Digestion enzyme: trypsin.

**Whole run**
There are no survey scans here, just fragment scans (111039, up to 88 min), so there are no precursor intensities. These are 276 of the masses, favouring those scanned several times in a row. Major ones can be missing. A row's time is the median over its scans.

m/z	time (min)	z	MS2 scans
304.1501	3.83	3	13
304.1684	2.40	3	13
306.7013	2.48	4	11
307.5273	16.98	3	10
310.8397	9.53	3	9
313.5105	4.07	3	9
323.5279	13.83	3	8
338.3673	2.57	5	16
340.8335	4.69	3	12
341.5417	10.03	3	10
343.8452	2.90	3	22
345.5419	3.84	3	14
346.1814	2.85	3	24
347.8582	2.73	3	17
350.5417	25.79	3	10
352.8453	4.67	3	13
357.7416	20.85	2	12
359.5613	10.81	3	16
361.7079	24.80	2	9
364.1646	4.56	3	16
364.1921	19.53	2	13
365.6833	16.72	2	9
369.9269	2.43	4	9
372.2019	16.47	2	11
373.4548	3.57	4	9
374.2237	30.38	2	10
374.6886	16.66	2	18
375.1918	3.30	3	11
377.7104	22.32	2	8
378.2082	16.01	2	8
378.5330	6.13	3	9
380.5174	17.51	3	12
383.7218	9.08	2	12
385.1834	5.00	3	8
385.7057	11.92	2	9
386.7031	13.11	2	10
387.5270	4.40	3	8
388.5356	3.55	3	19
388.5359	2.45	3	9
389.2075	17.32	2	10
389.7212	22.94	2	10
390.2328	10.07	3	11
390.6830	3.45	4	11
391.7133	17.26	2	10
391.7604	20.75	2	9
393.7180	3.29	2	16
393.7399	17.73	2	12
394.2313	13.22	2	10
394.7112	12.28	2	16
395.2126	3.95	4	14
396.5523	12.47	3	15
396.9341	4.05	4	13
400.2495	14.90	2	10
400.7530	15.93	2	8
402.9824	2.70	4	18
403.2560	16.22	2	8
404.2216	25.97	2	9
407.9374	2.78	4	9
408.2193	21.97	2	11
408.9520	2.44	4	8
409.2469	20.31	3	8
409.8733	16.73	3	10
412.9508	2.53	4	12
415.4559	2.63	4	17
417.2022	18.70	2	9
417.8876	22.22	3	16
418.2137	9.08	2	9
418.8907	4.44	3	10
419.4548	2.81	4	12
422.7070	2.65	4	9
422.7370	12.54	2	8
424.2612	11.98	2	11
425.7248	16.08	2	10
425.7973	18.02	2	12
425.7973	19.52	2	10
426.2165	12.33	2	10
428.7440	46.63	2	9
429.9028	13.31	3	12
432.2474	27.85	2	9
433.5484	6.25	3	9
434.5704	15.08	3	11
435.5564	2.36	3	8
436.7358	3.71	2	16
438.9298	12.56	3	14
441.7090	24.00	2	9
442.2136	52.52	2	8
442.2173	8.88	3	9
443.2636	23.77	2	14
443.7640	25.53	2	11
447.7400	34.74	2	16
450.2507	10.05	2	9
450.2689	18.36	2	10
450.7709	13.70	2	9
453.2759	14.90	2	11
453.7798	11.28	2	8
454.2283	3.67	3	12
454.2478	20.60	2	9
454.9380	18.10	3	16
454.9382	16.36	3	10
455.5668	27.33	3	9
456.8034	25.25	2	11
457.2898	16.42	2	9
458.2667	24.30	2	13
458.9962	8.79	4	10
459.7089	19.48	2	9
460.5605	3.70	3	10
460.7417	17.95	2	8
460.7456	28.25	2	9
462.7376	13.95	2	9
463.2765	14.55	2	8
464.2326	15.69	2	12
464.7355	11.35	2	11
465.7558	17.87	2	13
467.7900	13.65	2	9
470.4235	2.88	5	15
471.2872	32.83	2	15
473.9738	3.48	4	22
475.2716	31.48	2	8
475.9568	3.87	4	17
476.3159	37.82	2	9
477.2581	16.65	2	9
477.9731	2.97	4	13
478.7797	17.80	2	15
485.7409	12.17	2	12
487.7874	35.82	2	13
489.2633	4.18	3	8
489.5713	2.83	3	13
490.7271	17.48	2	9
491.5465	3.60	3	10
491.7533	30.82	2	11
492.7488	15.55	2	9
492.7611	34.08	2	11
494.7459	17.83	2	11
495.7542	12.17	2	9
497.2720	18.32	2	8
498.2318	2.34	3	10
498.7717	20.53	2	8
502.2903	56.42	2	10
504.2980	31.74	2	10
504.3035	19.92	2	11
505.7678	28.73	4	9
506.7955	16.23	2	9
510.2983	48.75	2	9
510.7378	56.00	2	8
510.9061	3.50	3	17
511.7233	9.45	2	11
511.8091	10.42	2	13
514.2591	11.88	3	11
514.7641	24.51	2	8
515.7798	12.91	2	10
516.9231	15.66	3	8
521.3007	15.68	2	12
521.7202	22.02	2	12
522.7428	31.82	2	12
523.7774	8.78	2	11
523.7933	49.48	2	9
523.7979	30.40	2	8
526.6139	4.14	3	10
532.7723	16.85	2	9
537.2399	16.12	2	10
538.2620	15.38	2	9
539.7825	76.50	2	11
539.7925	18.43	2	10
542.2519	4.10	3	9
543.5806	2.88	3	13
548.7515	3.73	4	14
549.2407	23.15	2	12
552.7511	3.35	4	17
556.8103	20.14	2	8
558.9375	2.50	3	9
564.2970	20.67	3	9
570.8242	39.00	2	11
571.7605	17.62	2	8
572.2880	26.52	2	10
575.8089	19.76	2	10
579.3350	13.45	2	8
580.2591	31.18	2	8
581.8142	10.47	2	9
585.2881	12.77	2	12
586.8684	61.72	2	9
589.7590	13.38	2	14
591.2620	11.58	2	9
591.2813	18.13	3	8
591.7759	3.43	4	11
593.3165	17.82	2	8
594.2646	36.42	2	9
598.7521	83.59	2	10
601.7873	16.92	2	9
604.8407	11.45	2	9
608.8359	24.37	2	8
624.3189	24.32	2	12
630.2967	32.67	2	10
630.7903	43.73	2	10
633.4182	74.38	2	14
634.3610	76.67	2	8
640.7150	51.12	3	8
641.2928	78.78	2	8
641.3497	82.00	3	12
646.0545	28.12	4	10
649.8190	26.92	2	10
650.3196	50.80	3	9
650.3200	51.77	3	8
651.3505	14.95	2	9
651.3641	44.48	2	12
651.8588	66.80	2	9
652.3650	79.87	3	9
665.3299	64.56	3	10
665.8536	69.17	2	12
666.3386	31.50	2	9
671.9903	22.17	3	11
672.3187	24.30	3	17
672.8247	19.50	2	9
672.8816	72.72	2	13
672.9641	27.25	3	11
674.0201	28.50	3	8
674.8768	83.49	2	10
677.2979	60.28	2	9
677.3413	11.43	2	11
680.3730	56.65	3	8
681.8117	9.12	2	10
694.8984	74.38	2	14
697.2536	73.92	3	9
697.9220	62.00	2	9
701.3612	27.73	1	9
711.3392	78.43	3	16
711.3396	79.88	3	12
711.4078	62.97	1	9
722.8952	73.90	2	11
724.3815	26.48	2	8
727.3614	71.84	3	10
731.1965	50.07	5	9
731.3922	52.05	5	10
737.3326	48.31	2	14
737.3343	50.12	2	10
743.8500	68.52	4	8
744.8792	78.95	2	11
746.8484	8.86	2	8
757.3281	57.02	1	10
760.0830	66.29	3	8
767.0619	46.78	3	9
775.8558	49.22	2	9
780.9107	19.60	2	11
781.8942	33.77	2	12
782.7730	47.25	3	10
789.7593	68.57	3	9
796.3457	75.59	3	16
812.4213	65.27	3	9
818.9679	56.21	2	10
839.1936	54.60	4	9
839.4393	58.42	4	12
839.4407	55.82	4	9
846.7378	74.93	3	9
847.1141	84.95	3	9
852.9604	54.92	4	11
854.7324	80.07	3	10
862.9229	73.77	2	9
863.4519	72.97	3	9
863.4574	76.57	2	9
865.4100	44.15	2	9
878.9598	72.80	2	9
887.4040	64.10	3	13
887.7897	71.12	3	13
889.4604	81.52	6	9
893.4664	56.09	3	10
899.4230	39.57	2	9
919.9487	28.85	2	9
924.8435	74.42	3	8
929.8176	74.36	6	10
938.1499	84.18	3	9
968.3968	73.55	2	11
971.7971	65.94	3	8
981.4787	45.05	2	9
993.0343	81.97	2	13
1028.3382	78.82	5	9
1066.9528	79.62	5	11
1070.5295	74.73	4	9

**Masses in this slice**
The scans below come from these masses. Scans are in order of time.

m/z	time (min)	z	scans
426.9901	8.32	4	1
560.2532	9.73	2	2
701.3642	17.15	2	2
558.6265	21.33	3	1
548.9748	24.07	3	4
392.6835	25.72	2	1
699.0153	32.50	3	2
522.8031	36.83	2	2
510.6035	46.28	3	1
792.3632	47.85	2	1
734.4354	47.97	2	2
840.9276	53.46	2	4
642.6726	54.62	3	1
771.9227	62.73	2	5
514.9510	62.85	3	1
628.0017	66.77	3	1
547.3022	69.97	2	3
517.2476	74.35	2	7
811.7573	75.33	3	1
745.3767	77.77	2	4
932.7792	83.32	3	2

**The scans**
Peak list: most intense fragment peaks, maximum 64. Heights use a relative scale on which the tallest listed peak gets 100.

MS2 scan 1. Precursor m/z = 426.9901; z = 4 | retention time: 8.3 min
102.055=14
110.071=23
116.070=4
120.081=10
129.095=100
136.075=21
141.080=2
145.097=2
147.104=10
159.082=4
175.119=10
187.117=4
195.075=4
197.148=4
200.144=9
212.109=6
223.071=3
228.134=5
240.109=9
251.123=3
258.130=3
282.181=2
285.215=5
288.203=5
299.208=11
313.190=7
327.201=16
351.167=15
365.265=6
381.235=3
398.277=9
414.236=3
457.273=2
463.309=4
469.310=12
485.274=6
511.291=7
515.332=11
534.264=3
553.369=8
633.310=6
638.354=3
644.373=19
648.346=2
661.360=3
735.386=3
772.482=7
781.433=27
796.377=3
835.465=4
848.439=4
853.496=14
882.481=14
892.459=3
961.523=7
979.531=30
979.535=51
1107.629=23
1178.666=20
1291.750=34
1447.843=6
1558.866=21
Labelled peaks: 102.055 -> a1, 110.071 -> immonium H, 175.119 -> y1, 288.203 -> y2, 327.201 -> KPT internal, 515.332 -> y4, 644.373 -> y5, 781.433 -> y6, 882.481 -> y7, 961.523 -> y8-H2O, 979.531 -> y8, 1107.629 -> y9, 1178.666 -> y10, 1291.750 -> y11, 1447.843 -> y13, 1558.866 -> y14-NH3
ID: EQGVLAKPTHENIIR [almost certain]

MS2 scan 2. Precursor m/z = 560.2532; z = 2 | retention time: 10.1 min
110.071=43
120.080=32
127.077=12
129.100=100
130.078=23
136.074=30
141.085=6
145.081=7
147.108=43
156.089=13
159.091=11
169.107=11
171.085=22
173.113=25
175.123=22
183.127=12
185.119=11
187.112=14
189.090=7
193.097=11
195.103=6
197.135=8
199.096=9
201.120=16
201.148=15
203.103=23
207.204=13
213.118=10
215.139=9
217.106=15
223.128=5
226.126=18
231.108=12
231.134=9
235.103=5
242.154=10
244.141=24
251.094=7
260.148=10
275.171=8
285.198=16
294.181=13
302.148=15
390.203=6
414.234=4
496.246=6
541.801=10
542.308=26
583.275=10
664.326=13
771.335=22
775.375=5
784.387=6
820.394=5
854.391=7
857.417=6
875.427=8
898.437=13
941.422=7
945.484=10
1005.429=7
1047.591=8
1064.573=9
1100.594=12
Labelled peaks: 120.080 -> immonium F, 201.120 -> b2, 294.181 -> y2, 496.246 -> y4, 583.275 -> y5, 771.335 -> y7
ID: LSM[+15.9949]GMSSDFK at M+1 [more likely than not]

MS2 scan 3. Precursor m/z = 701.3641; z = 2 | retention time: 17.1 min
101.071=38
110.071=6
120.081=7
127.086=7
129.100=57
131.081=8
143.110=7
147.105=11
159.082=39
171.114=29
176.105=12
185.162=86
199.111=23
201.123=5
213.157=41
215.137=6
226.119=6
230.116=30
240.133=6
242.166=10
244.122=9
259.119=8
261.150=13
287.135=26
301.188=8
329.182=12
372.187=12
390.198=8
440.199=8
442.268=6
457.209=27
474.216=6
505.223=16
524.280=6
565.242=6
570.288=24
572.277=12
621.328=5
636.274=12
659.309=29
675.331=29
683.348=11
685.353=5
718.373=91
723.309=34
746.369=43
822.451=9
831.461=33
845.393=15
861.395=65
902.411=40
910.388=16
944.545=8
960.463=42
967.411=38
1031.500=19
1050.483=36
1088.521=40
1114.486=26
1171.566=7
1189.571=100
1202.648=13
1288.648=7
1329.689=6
Labelled peaks: 185.162 -> a2, 213.157 -> b2, 329.182 -> VTGA internal, 372.187 -> y3-H2O, 390.198 -> y3, 442.268 -> b5, 505.223 -> y4, 675.331 -> y6, 746.369 -> y7, 861.395 -> y8, 960.463 -> y9, 1031.500 -> y10, 1088.521 -> y11, 1171.566 -> y12-H2O, 1189.571 -> y12, 1288.648 -> y13
ID: IVTGAVDAGLDENK [almost certain]

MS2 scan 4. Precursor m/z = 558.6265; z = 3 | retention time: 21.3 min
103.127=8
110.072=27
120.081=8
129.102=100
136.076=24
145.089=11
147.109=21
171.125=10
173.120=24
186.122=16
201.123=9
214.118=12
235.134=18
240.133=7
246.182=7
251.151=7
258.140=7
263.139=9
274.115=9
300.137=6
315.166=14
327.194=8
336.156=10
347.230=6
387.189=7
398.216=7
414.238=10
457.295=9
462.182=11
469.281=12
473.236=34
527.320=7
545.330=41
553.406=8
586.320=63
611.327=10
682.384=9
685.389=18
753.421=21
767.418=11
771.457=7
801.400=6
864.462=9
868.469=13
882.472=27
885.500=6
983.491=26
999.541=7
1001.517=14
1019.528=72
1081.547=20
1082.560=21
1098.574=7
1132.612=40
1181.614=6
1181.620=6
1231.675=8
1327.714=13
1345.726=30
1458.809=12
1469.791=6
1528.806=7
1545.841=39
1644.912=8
Labelled peaks: 110.072 -> immonium H, 129.102 -> a2, 136.076 -> immonium Y, 240.133 -> b3-H2O, 336.156 -> TAY internal, 398.216 -> y3, 611.327 -> y5, 767.418 -> y7, 868.469 -> y8, 983.491 -> y9, 1082.560 -> y10, 1181.620 -> y11
ID: GVTAYVVDTGVNVNHK at M+1 [highly likely]

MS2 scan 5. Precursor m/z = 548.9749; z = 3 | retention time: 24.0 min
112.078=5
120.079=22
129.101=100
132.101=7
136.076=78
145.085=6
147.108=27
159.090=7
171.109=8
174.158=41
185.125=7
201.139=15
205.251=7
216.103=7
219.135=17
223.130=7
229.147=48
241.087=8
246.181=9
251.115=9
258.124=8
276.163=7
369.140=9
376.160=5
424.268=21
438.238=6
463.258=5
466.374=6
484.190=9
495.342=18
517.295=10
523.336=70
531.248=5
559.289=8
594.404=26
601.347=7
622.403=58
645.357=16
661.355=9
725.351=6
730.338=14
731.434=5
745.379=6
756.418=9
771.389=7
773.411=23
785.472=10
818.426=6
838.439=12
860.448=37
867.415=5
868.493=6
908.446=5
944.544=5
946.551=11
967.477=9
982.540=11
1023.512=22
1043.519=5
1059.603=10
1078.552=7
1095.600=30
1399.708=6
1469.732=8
Labelled peaks: 129.101 -> y1-H2O, 136.076 -> immonium Y, 246.181 -> y2, 424.268 -> b4, 495.342 -> a5, 523.336 -> b5, 622.403 -> b6, 645.357 -> y6, 773.411 -> y7, 785.472 -> b7, 860.448 -> y8, 982.540 -> b9-H2O, 1023.512 -> y9
ID: RGPLVVYSQDNGLVK [almost certain]

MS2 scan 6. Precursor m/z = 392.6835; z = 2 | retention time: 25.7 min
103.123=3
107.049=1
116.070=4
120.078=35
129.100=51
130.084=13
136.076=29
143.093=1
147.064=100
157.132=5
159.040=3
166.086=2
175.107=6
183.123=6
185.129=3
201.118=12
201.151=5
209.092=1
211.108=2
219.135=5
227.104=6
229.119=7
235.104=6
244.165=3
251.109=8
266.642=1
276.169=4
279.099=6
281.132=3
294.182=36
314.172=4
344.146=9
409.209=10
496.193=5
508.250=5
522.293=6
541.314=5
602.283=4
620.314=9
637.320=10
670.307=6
Labelled peaks: no assignments
ID: no reliable match

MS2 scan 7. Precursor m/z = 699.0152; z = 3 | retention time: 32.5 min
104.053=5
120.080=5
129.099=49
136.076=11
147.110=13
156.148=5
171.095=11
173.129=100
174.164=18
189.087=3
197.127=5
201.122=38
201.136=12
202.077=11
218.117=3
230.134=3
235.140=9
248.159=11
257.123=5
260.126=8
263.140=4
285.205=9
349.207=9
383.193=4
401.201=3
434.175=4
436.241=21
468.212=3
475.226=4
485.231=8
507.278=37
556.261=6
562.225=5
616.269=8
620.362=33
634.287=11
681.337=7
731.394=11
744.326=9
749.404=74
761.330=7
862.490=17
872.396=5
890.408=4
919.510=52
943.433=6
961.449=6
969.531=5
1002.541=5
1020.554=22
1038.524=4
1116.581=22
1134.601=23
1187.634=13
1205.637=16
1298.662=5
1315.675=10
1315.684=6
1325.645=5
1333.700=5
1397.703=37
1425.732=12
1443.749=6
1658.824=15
Labelled peaks: 104.053 -> immonium M, 147.110 -> y1, 173.129 -> a2, 189.087 -> TS internal, 201.122 -> b2, 248.159 -> y2, 257.123 -> QQ internal, 260.126 -> AST internal, 349.207 -> y3, 401.201 -> TGIE internal, 436.241 -> y4, 485.231 -> b5-H2O, 507.278 -> y5, 620.362 -> y6, 634.287 -> b6, 749.404 -> y7, 862.490 -> y8, 872.396 -> b8-H2O, 890.408 -> b8, 919.510 -> y9, 943.433 -> b9-H2O, 961.449 -> b9, 1002.541 -> y10-H2O, 1020.554 -> y10, 1116.581 -> y11-H2O, 1134.601 -> y11, 1187.634 -> y12-H2O, 1205.637 -> y12, 1315.684 -> y13-H2O, 1333.700 -> y13, 1443.749 -> y14-H2O
ID: SLTSNMQQANTGIEIASTTK [almost certain]

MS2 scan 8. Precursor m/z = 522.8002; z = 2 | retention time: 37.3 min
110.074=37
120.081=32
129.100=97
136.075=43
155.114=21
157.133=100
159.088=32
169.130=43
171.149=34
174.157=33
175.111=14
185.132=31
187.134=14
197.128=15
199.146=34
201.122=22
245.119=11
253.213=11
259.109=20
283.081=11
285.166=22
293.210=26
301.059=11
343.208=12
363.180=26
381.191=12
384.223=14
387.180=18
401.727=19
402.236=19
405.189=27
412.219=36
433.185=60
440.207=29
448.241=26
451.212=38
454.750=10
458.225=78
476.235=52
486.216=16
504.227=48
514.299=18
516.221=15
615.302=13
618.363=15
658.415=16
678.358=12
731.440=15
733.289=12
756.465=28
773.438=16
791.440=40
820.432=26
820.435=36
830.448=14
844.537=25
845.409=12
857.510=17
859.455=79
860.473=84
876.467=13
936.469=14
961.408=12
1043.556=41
Labelled peaks: 157.133 -> a2, 387.180 -> b4, 440.207 -> b5-H2O, 458.225 -> b5, 658.415 -> y6, 773.438 -> y7, 860.473 -> y8
ID: ALSDALEVVK [highly likely]

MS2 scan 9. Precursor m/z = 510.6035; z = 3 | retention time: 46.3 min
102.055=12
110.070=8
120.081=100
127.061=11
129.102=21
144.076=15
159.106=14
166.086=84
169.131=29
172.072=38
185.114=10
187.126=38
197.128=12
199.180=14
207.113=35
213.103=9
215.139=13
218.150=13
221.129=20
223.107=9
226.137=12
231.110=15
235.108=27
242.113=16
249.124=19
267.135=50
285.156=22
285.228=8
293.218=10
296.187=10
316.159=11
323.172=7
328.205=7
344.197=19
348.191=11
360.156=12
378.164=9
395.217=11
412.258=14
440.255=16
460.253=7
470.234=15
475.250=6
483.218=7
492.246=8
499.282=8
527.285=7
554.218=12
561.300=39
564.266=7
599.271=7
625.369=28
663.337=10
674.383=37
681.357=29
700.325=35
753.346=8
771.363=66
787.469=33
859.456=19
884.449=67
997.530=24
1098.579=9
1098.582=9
Labelled peaks: 102.055 -> immonium E, 110.070 -> immonium H, 120.081 -> immonium F, 129.102 -> y1-H2O, 144.076 -> a2, 172.072 -> b2, 218.150 -> y2, 285.156 -> b3, 470.234 -> y4, 700.325 -> y6, 753.346 -> y7-H2O, 771.363 -> y7, 884.449 -> y8, 997.530 -> y9, 1098.579 -> y10
ID: NGIFTLLATEHDAK [almost certain]

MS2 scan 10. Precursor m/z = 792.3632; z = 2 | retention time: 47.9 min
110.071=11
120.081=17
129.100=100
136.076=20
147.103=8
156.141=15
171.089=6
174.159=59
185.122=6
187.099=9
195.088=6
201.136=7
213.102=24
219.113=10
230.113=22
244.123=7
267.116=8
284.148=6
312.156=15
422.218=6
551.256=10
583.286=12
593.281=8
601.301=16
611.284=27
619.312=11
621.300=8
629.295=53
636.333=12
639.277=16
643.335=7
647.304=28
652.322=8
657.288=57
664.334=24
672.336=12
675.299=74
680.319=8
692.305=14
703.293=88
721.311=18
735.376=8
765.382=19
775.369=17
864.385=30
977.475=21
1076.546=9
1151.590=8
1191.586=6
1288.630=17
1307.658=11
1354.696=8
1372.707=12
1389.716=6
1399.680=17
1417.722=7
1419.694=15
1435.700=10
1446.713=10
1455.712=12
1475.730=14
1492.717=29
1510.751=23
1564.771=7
Labelled peaks: 136.076 -> immonium Y, 267.116 -> a2, 621.300 -> y5, 864.385 -> y8, 977.475 -> y9, 1076.546 -> y10, 1191.586 -> y11, 1288.630 -> y12
ID: YMPDVIAGDMDSIR at M+1 [highly likely]

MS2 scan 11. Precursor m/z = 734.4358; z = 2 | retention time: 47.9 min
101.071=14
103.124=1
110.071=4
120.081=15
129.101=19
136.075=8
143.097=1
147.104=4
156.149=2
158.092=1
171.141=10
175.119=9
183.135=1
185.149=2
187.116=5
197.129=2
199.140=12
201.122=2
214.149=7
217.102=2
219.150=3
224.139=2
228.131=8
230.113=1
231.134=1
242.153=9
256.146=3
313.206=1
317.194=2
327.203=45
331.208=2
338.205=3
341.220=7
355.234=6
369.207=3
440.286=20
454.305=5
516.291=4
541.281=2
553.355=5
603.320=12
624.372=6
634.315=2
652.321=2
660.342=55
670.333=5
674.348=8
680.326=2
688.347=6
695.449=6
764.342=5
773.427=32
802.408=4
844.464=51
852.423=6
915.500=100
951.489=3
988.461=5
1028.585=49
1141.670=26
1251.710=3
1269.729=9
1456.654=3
Labelled peaks: 101.071 -> immonium Q, 158.092 -> y1-NH3, 175.119 -> y1, 327.203 -> b3, 331.208 -> y3, 341.220 -> VQL internal, 355.234 -> QLI internal, 440.286 -> b4, 454.305 -> VQLI internal, 516.291 -> y5, 603.320 -> y6, 660.342 -> y7, 695.449 -> b7, 773.427 -> y8, 844.464 -> y9, 915.500 -> y10, 1028.585 -> y11, 1141.670 -> y12, 1251.710 -> y13-H2O, 1269.729 -> y13
ID: VVQLIAAIGSANGVR [almost certain]

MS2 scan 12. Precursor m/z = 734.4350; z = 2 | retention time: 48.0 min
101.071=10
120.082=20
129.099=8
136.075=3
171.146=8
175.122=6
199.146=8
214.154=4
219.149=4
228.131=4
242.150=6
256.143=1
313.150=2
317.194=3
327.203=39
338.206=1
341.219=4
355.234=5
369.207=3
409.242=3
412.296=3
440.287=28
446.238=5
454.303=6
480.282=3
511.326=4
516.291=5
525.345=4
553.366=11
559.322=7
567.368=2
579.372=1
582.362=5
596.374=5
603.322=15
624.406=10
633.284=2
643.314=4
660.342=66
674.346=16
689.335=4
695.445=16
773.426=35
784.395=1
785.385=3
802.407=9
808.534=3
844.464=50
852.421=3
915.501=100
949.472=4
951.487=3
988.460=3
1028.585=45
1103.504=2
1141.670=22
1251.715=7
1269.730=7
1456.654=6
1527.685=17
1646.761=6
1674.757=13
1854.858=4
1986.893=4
The same precursor as scan 11 and at about the same time. Recurring here: that scan's y6, y7, y8, y9, y10, y11, y12 and y13.
Labelled peaks: 101.071 -> immonium Q, 175.122 -> y1, 199.146 -> b2, 214.154 -> QL-CO internal, 242.150 -> QL internal, 327.203 -> b3, 341.219 -> VQL internal, 355.234 -> QLI internal, 440.287 -> b4, 454.303 -> VQLI internal, 516.291 -> y5, 553.366 -> b5, 603.322 -> y6, 624.406 -> b6, 643.314 -> y7-NH3, 660.342 -> y7, 695.445 -> b7, 773.426 -> y8, 808.534 -> b8, 844.464 -> y9, 915.501 -> y10, 1028.585 -> y11, 1141.670 -> y12, 1251.715 -> y13-H2O, 1269.730 -> y13
ID: VVQLIAAIGSANGVR [almost certain]

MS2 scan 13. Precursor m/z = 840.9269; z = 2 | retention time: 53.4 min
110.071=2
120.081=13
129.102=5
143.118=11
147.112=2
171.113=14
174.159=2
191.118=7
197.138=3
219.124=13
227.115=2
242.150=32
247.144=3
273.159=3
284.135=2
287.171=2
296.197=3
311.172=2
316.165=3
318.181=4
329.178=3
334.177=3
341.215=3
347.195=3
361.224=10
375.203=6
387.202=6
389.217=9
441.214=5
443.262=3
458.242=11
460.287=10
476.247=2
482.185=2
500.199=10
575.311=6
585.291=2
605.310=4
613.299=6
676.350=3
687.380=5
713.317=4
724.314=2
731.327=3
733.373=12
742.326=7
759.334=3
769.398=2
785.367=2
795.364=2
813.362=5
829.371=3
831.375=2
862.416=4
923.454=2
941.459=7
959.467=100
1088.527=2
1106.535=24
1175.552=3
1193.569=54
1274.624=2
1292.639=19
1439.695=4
Labelled peaks: 120.081 -> immonium F, 129.102 -> y1-H2O, 143.118 -> a2, 147.112 -> y1, 171.113 -> b2, 242.150 -> b3, 247.144 -> FV internal, 316.165 -> FVS-H2O internal, 318.181 -> AFV internal, 329.178 -> y3-H2O, 334.177 -> FVS internal, 347.195 -> y3, 361.224 -> a4, 389.217 -> b4, 500.199 -> PEGTD internal, 676.350 -> y6, 733.373 -> y7, 862.416 -> y8, 941.459 -> y9-H2O, 959.467 -> y9, 1175.552 -> y11-H2O, 1193.569 -> y11, 1274.624 -> y12-H2O, 1292.639 -> y12, 1439.695 -> y13
ID: GIAFVSFPEGTDIEAK [almost certain]

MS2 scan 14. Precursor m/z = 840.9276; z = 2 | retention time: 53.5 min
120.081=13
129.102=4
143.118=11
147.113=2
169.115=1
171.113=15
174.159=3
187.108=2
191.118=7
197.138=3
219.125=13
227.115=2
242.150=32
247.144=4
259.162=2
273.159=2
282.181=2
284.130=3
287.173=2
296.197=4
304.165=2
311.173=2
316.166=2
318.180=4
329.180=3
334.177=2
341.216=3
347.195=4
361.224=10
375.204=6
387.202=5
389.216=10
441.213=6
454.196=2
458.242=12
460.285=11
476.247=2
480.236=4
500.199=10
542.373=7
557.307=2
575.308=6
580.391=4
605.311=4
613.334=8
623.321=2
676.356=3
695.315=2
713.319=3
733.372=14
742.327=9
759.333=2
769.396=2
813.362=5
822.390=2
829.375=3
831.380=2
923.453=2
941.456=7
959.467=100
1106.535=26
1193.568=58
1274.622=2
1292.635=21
The same precursor as scan 13 and at about the same time. The peaks in common include that scan's b4, y1, y3, y6, y7, y9, y11 and y12.
Labelled peaks: 120.081 -> immonium F, 129.102 -> y1-H2O, 143.118 -> a2, 147.113 -> y1, 171.113 -> b2, 187.108 -> VS internal, 242.150 -> b3, 247.144 -> FV internal, 316.166 -> FVS-H2O internal, 318.180 -> AFV internal, 329.180 -> y3-H2O, 334.177 -> FVS internal, 347.195 -> y3, 361.224 -> a4, 389.216 -> b4, 480.236 -> y9(2+), 500.199 -> PEGTD internal, 557.307 -> b6-H2O, 676.356 -> y6, 733.372 -> y7, 941.456 -> y9-H2O, 959.467 -> y9, 1193.568 -> y11, 1274.622 -> y12-H2O, 1292.635 -> y12
ID: GIAFVSFPEGTDIEAK [almost certain]

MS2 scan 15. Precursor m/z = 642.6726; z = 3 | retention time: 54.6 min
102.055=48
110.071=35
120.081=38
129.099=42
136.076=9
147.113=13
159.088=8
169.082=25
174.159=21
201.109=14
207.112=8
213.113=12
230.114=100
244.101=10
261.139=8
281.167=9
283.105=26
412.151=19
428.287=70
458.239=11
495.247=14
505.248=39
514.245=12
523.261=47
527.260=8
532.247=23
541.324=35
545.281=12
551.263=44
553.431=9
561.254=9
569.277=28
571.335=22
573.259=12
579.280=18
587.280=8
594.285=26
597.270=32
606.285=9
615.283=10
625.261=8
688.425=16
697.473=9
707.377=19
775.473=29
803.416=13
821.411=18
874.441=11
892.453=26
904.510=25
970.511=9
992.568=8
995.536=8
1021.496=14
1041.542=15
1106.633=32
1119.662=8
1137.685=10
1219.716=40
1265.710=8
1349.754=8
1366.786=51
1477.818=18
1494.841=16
Labelled peaks: 102.055 -> a1, 110.071 -> immonium H, 120.081 -> immonium F, 147.113 -> y1, 428.287 -> y4, 594.285 -> b5, 707.377 -> b6, 775.473 -> y7, 803.416 -> b7-H2O, 821.411 -> b7, 874.441 -> b8-H2O, 892.453 -> b8, 904.510 -> y8, 1021.496 -> b9
ID: EDIHVLNAEESFLPALK at M+1 [almost certain]

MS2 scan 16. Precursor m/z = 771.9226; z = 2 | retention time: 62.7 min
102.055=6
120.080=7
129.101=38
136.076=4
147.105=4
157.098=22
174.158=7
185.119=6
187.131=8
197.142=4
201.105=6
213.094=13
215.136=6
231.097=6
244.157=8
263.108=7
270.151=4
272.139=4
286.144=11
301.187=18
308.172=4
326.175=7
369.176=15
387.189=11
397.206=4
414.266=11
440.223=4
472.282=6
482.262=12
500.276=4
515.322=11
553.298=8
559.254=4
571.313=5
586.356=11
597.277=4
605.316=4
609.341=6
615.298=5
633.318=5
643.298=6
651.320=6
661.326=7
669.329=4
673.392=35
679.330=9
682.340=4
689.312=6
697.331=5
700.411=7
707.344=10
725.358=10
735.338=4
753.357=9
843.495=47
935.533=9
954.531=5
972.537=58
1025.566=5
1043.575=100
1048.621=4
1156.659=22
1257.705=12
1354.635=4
Labelled peaks: 102.055 -> immonium E, 129.101 -> a2, 157.098 -> b2, 231.097 -> ET internal, 286.144 -> b3, 301.187 -> y3, 369.176 -> b4-H2O, 387.189 -> b4, 414.266 -> y4, 482.262 -> b5-H2O, 500.276 -> b5, 515.322 -> y5, 553.298 -> b6-H2O, 571.313 -> b6, 586.356 -> y6, 673.392 -> y7, 682.340 -> b7-H2O, 843.495 -> y9, 954.531 -> y10-H2O, 972.537 -> y10, 1025.566 -> y11-H2O, 1043.575 -> y11, 1156.659 -> y12, 1257.705 -> y13
ID: GVETLAEAVSATLGPK [almost certain]

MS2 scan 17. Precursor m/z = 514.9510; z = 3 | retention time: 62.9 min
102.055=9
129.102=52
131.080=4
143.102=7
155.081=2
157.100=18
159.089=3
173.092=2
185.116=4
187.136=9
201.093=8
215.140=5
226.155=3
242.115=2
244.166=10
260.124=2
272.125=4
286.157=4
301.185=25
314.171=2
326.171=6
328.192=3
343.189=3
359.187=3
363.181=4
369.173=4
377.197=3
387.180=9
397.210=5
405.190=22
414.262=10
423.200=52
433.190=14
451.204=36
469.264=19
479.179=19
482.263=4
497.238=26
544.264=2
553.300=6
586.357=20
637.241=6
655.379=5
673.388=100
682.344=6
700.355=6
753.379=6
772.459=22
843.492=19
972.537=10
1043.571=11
The same neutral mass as scan 16, at another charge and at about the same time. Shared peaks include scan 16's b2, y3, y6, y7, y9, y10 and y11.
Labelled peaks: 102.055 -> immonium E, 129.102 -> a2, 155.081 -> GP internal, 157.100 -> b2, 173.092 -> AT internal, 215.140 -> TL internal, 226.155 -> y2-H2O, 242.115 -> SAT-H2O internal, 244.166 -> y2, 260.124 -> SAT internal, 272.125 -> AEA internal, 301.185 -> y3, 314.171 -> LAE internal, 328.192 -> y7-H2O(2+), 369.173 -> b4-H2O, 482.263 -> b5-H2O, 553.300 -> b6-H2O, 586.357 -> y6, 655.379 -> y7-H2O, 673.388 -> y7, 682.344 -> b7-H2O, 700.355 -> b7, 753.379 -> b8-H2O, 772.459 -> y8, 843.492 -> y9, 972.537 -> y10, 1043.571 -> y11
ID: GVETLAEAVSATLGPK [almost certain]

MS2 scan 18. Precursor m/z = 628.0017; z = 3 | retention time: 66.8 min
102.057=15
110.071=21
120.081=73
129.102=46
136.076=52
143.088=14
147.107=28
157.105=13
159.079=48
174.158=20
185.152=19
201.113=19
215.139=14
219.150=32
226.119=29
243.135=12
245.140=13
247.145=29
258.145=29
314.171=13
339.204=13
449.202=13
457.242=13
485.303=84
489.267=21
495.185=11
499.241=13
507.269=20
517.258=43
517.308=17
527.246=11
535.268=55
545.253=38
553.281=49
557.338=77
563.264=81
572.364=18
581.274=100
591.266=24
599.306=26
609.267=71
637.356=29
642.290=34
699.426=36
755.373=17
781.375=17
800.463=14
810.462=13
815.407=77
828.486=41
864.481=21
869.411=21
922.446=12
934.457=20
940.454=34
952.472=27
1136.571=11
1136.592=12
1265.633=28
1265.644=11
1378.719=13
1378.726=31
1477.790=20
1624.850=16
Labelled peaks: 102.057 -> immonium E, 110.071 -> immonium H, 120.081 -> immonium F, 129.102 -> y1-H2O, 136.076 -> immonium Y, 159.079 -> b2, 258.145 -> b3, 314.171 -> IEA internal, 457.242 -> y3, 553.281 -> y4-H2O, 815.407 -> y6, 952.472 -> y7, 1136.592 -> y9, 1265.633 -> y10, 1378.719 -> y11, 1477.790 -> y12, 1624.850 -> y13
ID: TGVFVIEALHPFNFYK [almost certain]

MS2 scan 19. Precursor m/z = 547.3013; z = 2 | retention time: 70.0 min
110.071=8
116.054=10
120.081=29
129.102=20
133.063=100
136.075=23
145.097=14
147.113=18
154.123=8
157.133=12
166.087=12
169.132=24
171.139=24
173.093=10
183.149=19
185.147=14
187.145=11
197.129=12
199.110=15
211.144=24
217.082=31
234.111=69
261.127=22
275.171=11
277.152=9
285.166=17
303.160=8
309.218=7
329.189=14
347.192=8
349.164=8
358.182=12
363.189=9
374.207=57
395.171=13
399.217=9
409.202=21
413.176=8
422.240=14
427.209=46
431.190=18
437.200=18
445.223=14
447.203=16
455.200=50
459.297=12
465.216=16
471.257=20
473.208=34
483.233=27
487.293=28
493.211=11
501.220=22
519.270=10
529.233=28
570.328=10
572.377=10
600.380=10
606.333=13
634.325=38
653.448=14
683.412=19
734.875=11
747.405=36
Labelled peaks: 133.063 -> y1, 136.075 -> immonium Y, 197.129 -> b2-CH4SO, 217.082 -> y2-NH3, 234.111 -> y2, 261.127 -> b2, 347.192 -> y3, 358.182 -> b3, 374.207 -> PLY internal, 471.257 -> b4, 487.293 -> LPLY internal, 570.328 -> b5-CH4SO, 600.380 -> PLYLL internal, 606.333 -> a5, 634.325 -> b5, 683.412 -> b6-CH4SO, 747.405 -> b6
ID: M[+15.9949]LPLYLLTN [almost certain]

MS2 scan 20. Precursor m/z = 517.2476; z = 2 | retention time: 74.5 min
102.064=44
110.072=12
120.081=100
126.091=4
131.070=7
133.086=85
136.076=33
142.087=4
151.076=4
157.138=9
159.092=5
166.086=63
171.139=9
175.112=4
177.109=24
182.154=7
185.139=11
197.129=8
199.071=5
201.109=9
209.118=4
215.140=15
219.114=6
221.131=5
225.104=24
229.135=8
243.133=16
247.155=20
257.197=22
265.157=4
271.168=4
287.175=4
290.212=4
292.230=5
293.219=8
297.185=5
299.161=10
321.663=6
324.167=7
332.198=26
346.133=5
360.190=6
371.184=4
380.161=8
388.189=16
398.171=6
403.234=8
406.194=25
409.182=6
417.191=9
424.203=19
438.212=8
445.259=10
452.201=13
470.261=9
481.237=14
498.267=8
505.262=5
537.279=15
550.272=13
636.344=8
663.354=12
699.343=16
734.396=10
Labelled peaks: 120.081 -> immonium F, 136.076 -> immonium Y, 166.086 -> y1, 215.140 -> a2, 243.133 -> b2, 265.157 -> y2, 380.161 -> YFS-H2O internal, 388.189 -> b3-H2O, 398.171 -> YFS internal, 406.194 -> b3, 481.237 -> y4
ID: ELYFSEVF [highly likely]

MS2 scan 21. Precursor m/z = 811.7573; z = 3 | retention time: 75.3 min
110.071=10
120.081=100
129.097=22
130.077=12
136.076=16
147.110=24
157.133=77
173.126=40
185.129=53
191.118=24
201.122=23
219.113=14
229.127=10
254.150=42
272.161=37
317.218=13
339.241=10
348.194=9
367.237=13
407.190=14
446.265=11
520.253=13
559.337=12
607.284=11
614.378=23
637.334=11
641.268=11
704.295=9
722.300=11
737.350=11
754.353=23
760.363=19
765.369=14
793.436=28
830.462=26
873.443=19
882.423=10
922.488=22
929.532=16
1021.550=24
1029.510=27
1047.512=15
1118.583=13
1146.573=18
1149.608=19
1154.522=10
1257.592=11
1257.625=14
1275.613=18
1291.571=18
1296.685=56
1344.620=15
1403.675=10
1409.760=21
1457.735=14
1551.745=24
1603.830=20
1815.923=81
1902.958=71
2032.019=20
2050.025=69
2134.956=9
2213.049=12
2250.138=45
Labelled peaks: 136.076 -> immonium Y, 191.118 -> b3(2+), 201.122 -> y2-NH3, 614.378 -> y6, 760.363 -> b6, 830.462 -> y8, 873.443 -> b7, 929.532 -> y9, 1029.510 -> b9-H2O, 1047.512 -> b9, 1118.583 -> a10, 1146.573 -> b10, 1257.625 -> b11-H2O, 1275.613 -> b11, 1403.675 -> b12
ID: [-17.0265]-QRLESYISSVEQTVTDPVLSAK [highly likely]
Probable co-eluting peptide: ALSIFSPDGHIFQVEYALEAVK [z=3] - 185.129 -> b2, 272.161 -> b3, 317.218 -> y3, 922.488 -> y8, 1021.550 -> y9, 1149.608 -> y10, 1296.685 -> y11, 1409.760 -> y12, 1815.923 -> y16, 1902.958 -> y17, 2050.025 -> y18, 2250.138 -> y20

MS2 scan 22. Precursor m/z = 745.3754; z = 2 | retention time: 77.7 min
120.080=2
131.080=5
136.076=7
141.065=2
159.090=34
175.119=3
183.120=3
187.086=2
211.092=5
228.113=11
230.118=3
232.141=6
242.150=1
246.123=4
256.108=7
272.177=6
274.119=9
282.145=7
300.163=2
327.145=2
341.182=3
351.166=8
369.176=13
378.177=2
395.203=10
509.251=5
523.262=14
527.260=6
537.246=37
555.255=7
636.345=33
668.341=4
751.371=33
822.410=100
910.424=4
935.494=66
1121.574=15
Labelled peaks: 136.076 -> immonium Y, 159.090 -> immonium W, 175.119 -> y1, 232.141 -> y2, 242.150 -> IQ internal, 246.123 -> SW-CO internal, 256.108 -> SW-H2O internal, 274.119 -> SW internal, 282.145 -> b3, 341.182 -> a4, 351.166 -> b4-H2O, 369.176 -> b4, 378.177 -> y3-NH3, 395.203 -> y3, 523.262 -> y4, 527.260 -> a5, 537.246 -> b5-H2O, 555.255 -> b5, 636.345 -> y5, 668.341 -> b6, 751.371 -> y6, 822.410 -> y7, 935.494 -> y8, 1121.574 -> y9
ID: [-17.0265]-QVASWIADIQYGR [almost certain]

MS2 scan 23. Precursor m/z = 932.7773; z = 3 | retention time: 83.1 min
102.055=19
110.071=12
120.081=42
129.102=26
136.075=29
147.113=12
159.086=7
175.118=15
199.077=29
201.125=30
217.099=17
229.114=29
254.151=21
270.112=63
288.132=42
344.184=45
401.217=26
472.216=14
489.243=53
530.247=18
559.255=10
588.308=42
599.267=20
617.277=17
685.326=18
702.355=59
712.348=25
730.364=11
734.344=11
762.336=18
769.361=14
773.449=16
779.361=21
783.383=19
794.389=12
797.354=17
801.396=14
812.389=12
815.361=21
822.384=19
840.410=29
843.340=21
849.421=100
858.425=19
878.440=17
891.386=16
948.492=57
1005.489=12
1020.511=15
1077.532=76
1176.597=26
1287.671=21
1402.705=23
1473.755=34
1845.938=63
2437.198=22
Labelled peaks: 102.055 -> immonium E, 120.081 -> immonium F, 129.102 -> y1-H2O, 147.113 -> y1, 201.125 -> SI internal, 270.112 -> b3-H2O, 472.216 -> y4-NH3, 489.243 -> y4, 530.247 -> b5, 588.308 -> y5, 599.267 -> b6-H2O, 617.277 -> b6, 685.326 -> y6-NH3, 702.355 -> y6, 712.348 -> b7-H2O, 730.364 -> b7, 783.383 -> b8-H2O, 801.396 -> b8, 840.410 -> b9-H2O, 849.421 -> y7, 858.425 -> b9, 948.492 -> y8, 1005.489 -> b10, 1077.532 -> y9, 1176.597 -> y10
ID: DTALESIAGFEELDEVEVFNVNNNK [almost certain]

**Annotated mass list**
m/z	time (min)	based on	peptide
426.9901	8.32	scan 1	EQGVLAKPTHENIIR
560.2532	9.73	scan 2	LSM[+15.9949]GMSSDFK at M+1 (uncertain)
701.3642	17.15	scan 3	IVTGAVDAGLDENK
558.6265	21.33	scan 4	GVTAYVVDTGVNVNHK at M+1
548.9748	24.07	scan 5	RGPLVVYSQDNGLVK
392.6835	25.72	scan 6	unknown
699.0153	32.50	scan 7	SLTSNMQQANTGIEIASTTK
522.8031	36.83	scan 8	ALSDALEVVK
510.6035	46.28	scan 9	NGIFTLLATEHDAK
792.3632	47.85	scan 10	YMPDVIAGDMDSIR at M+1
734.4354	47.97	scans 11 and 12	VVQLIAAIGSANGVR
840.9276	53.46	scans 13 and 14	GIAFVSFPEGTDIEAK
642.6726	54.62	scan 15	EDIHVLNAEESFLPALK at M+1
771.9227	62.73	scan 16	GVETLAEAVSATLGPK
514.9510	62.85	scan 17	GVETLAEAVSATLGPK
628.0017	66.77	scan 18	TGVFVIEALHPFNFYK
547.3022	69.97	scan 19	M[+15.9949]LPLYLLTN
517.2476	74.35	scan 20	ELYFSEVF
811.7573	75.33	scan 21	[-17.0265]-QRLESYISSVEQTVTDPVLSAK
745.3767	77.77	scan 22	[-17.0265]-QVASWIADIQYGR
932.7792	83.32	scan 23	DTALESIAGFEELDEVEVFNVNNNK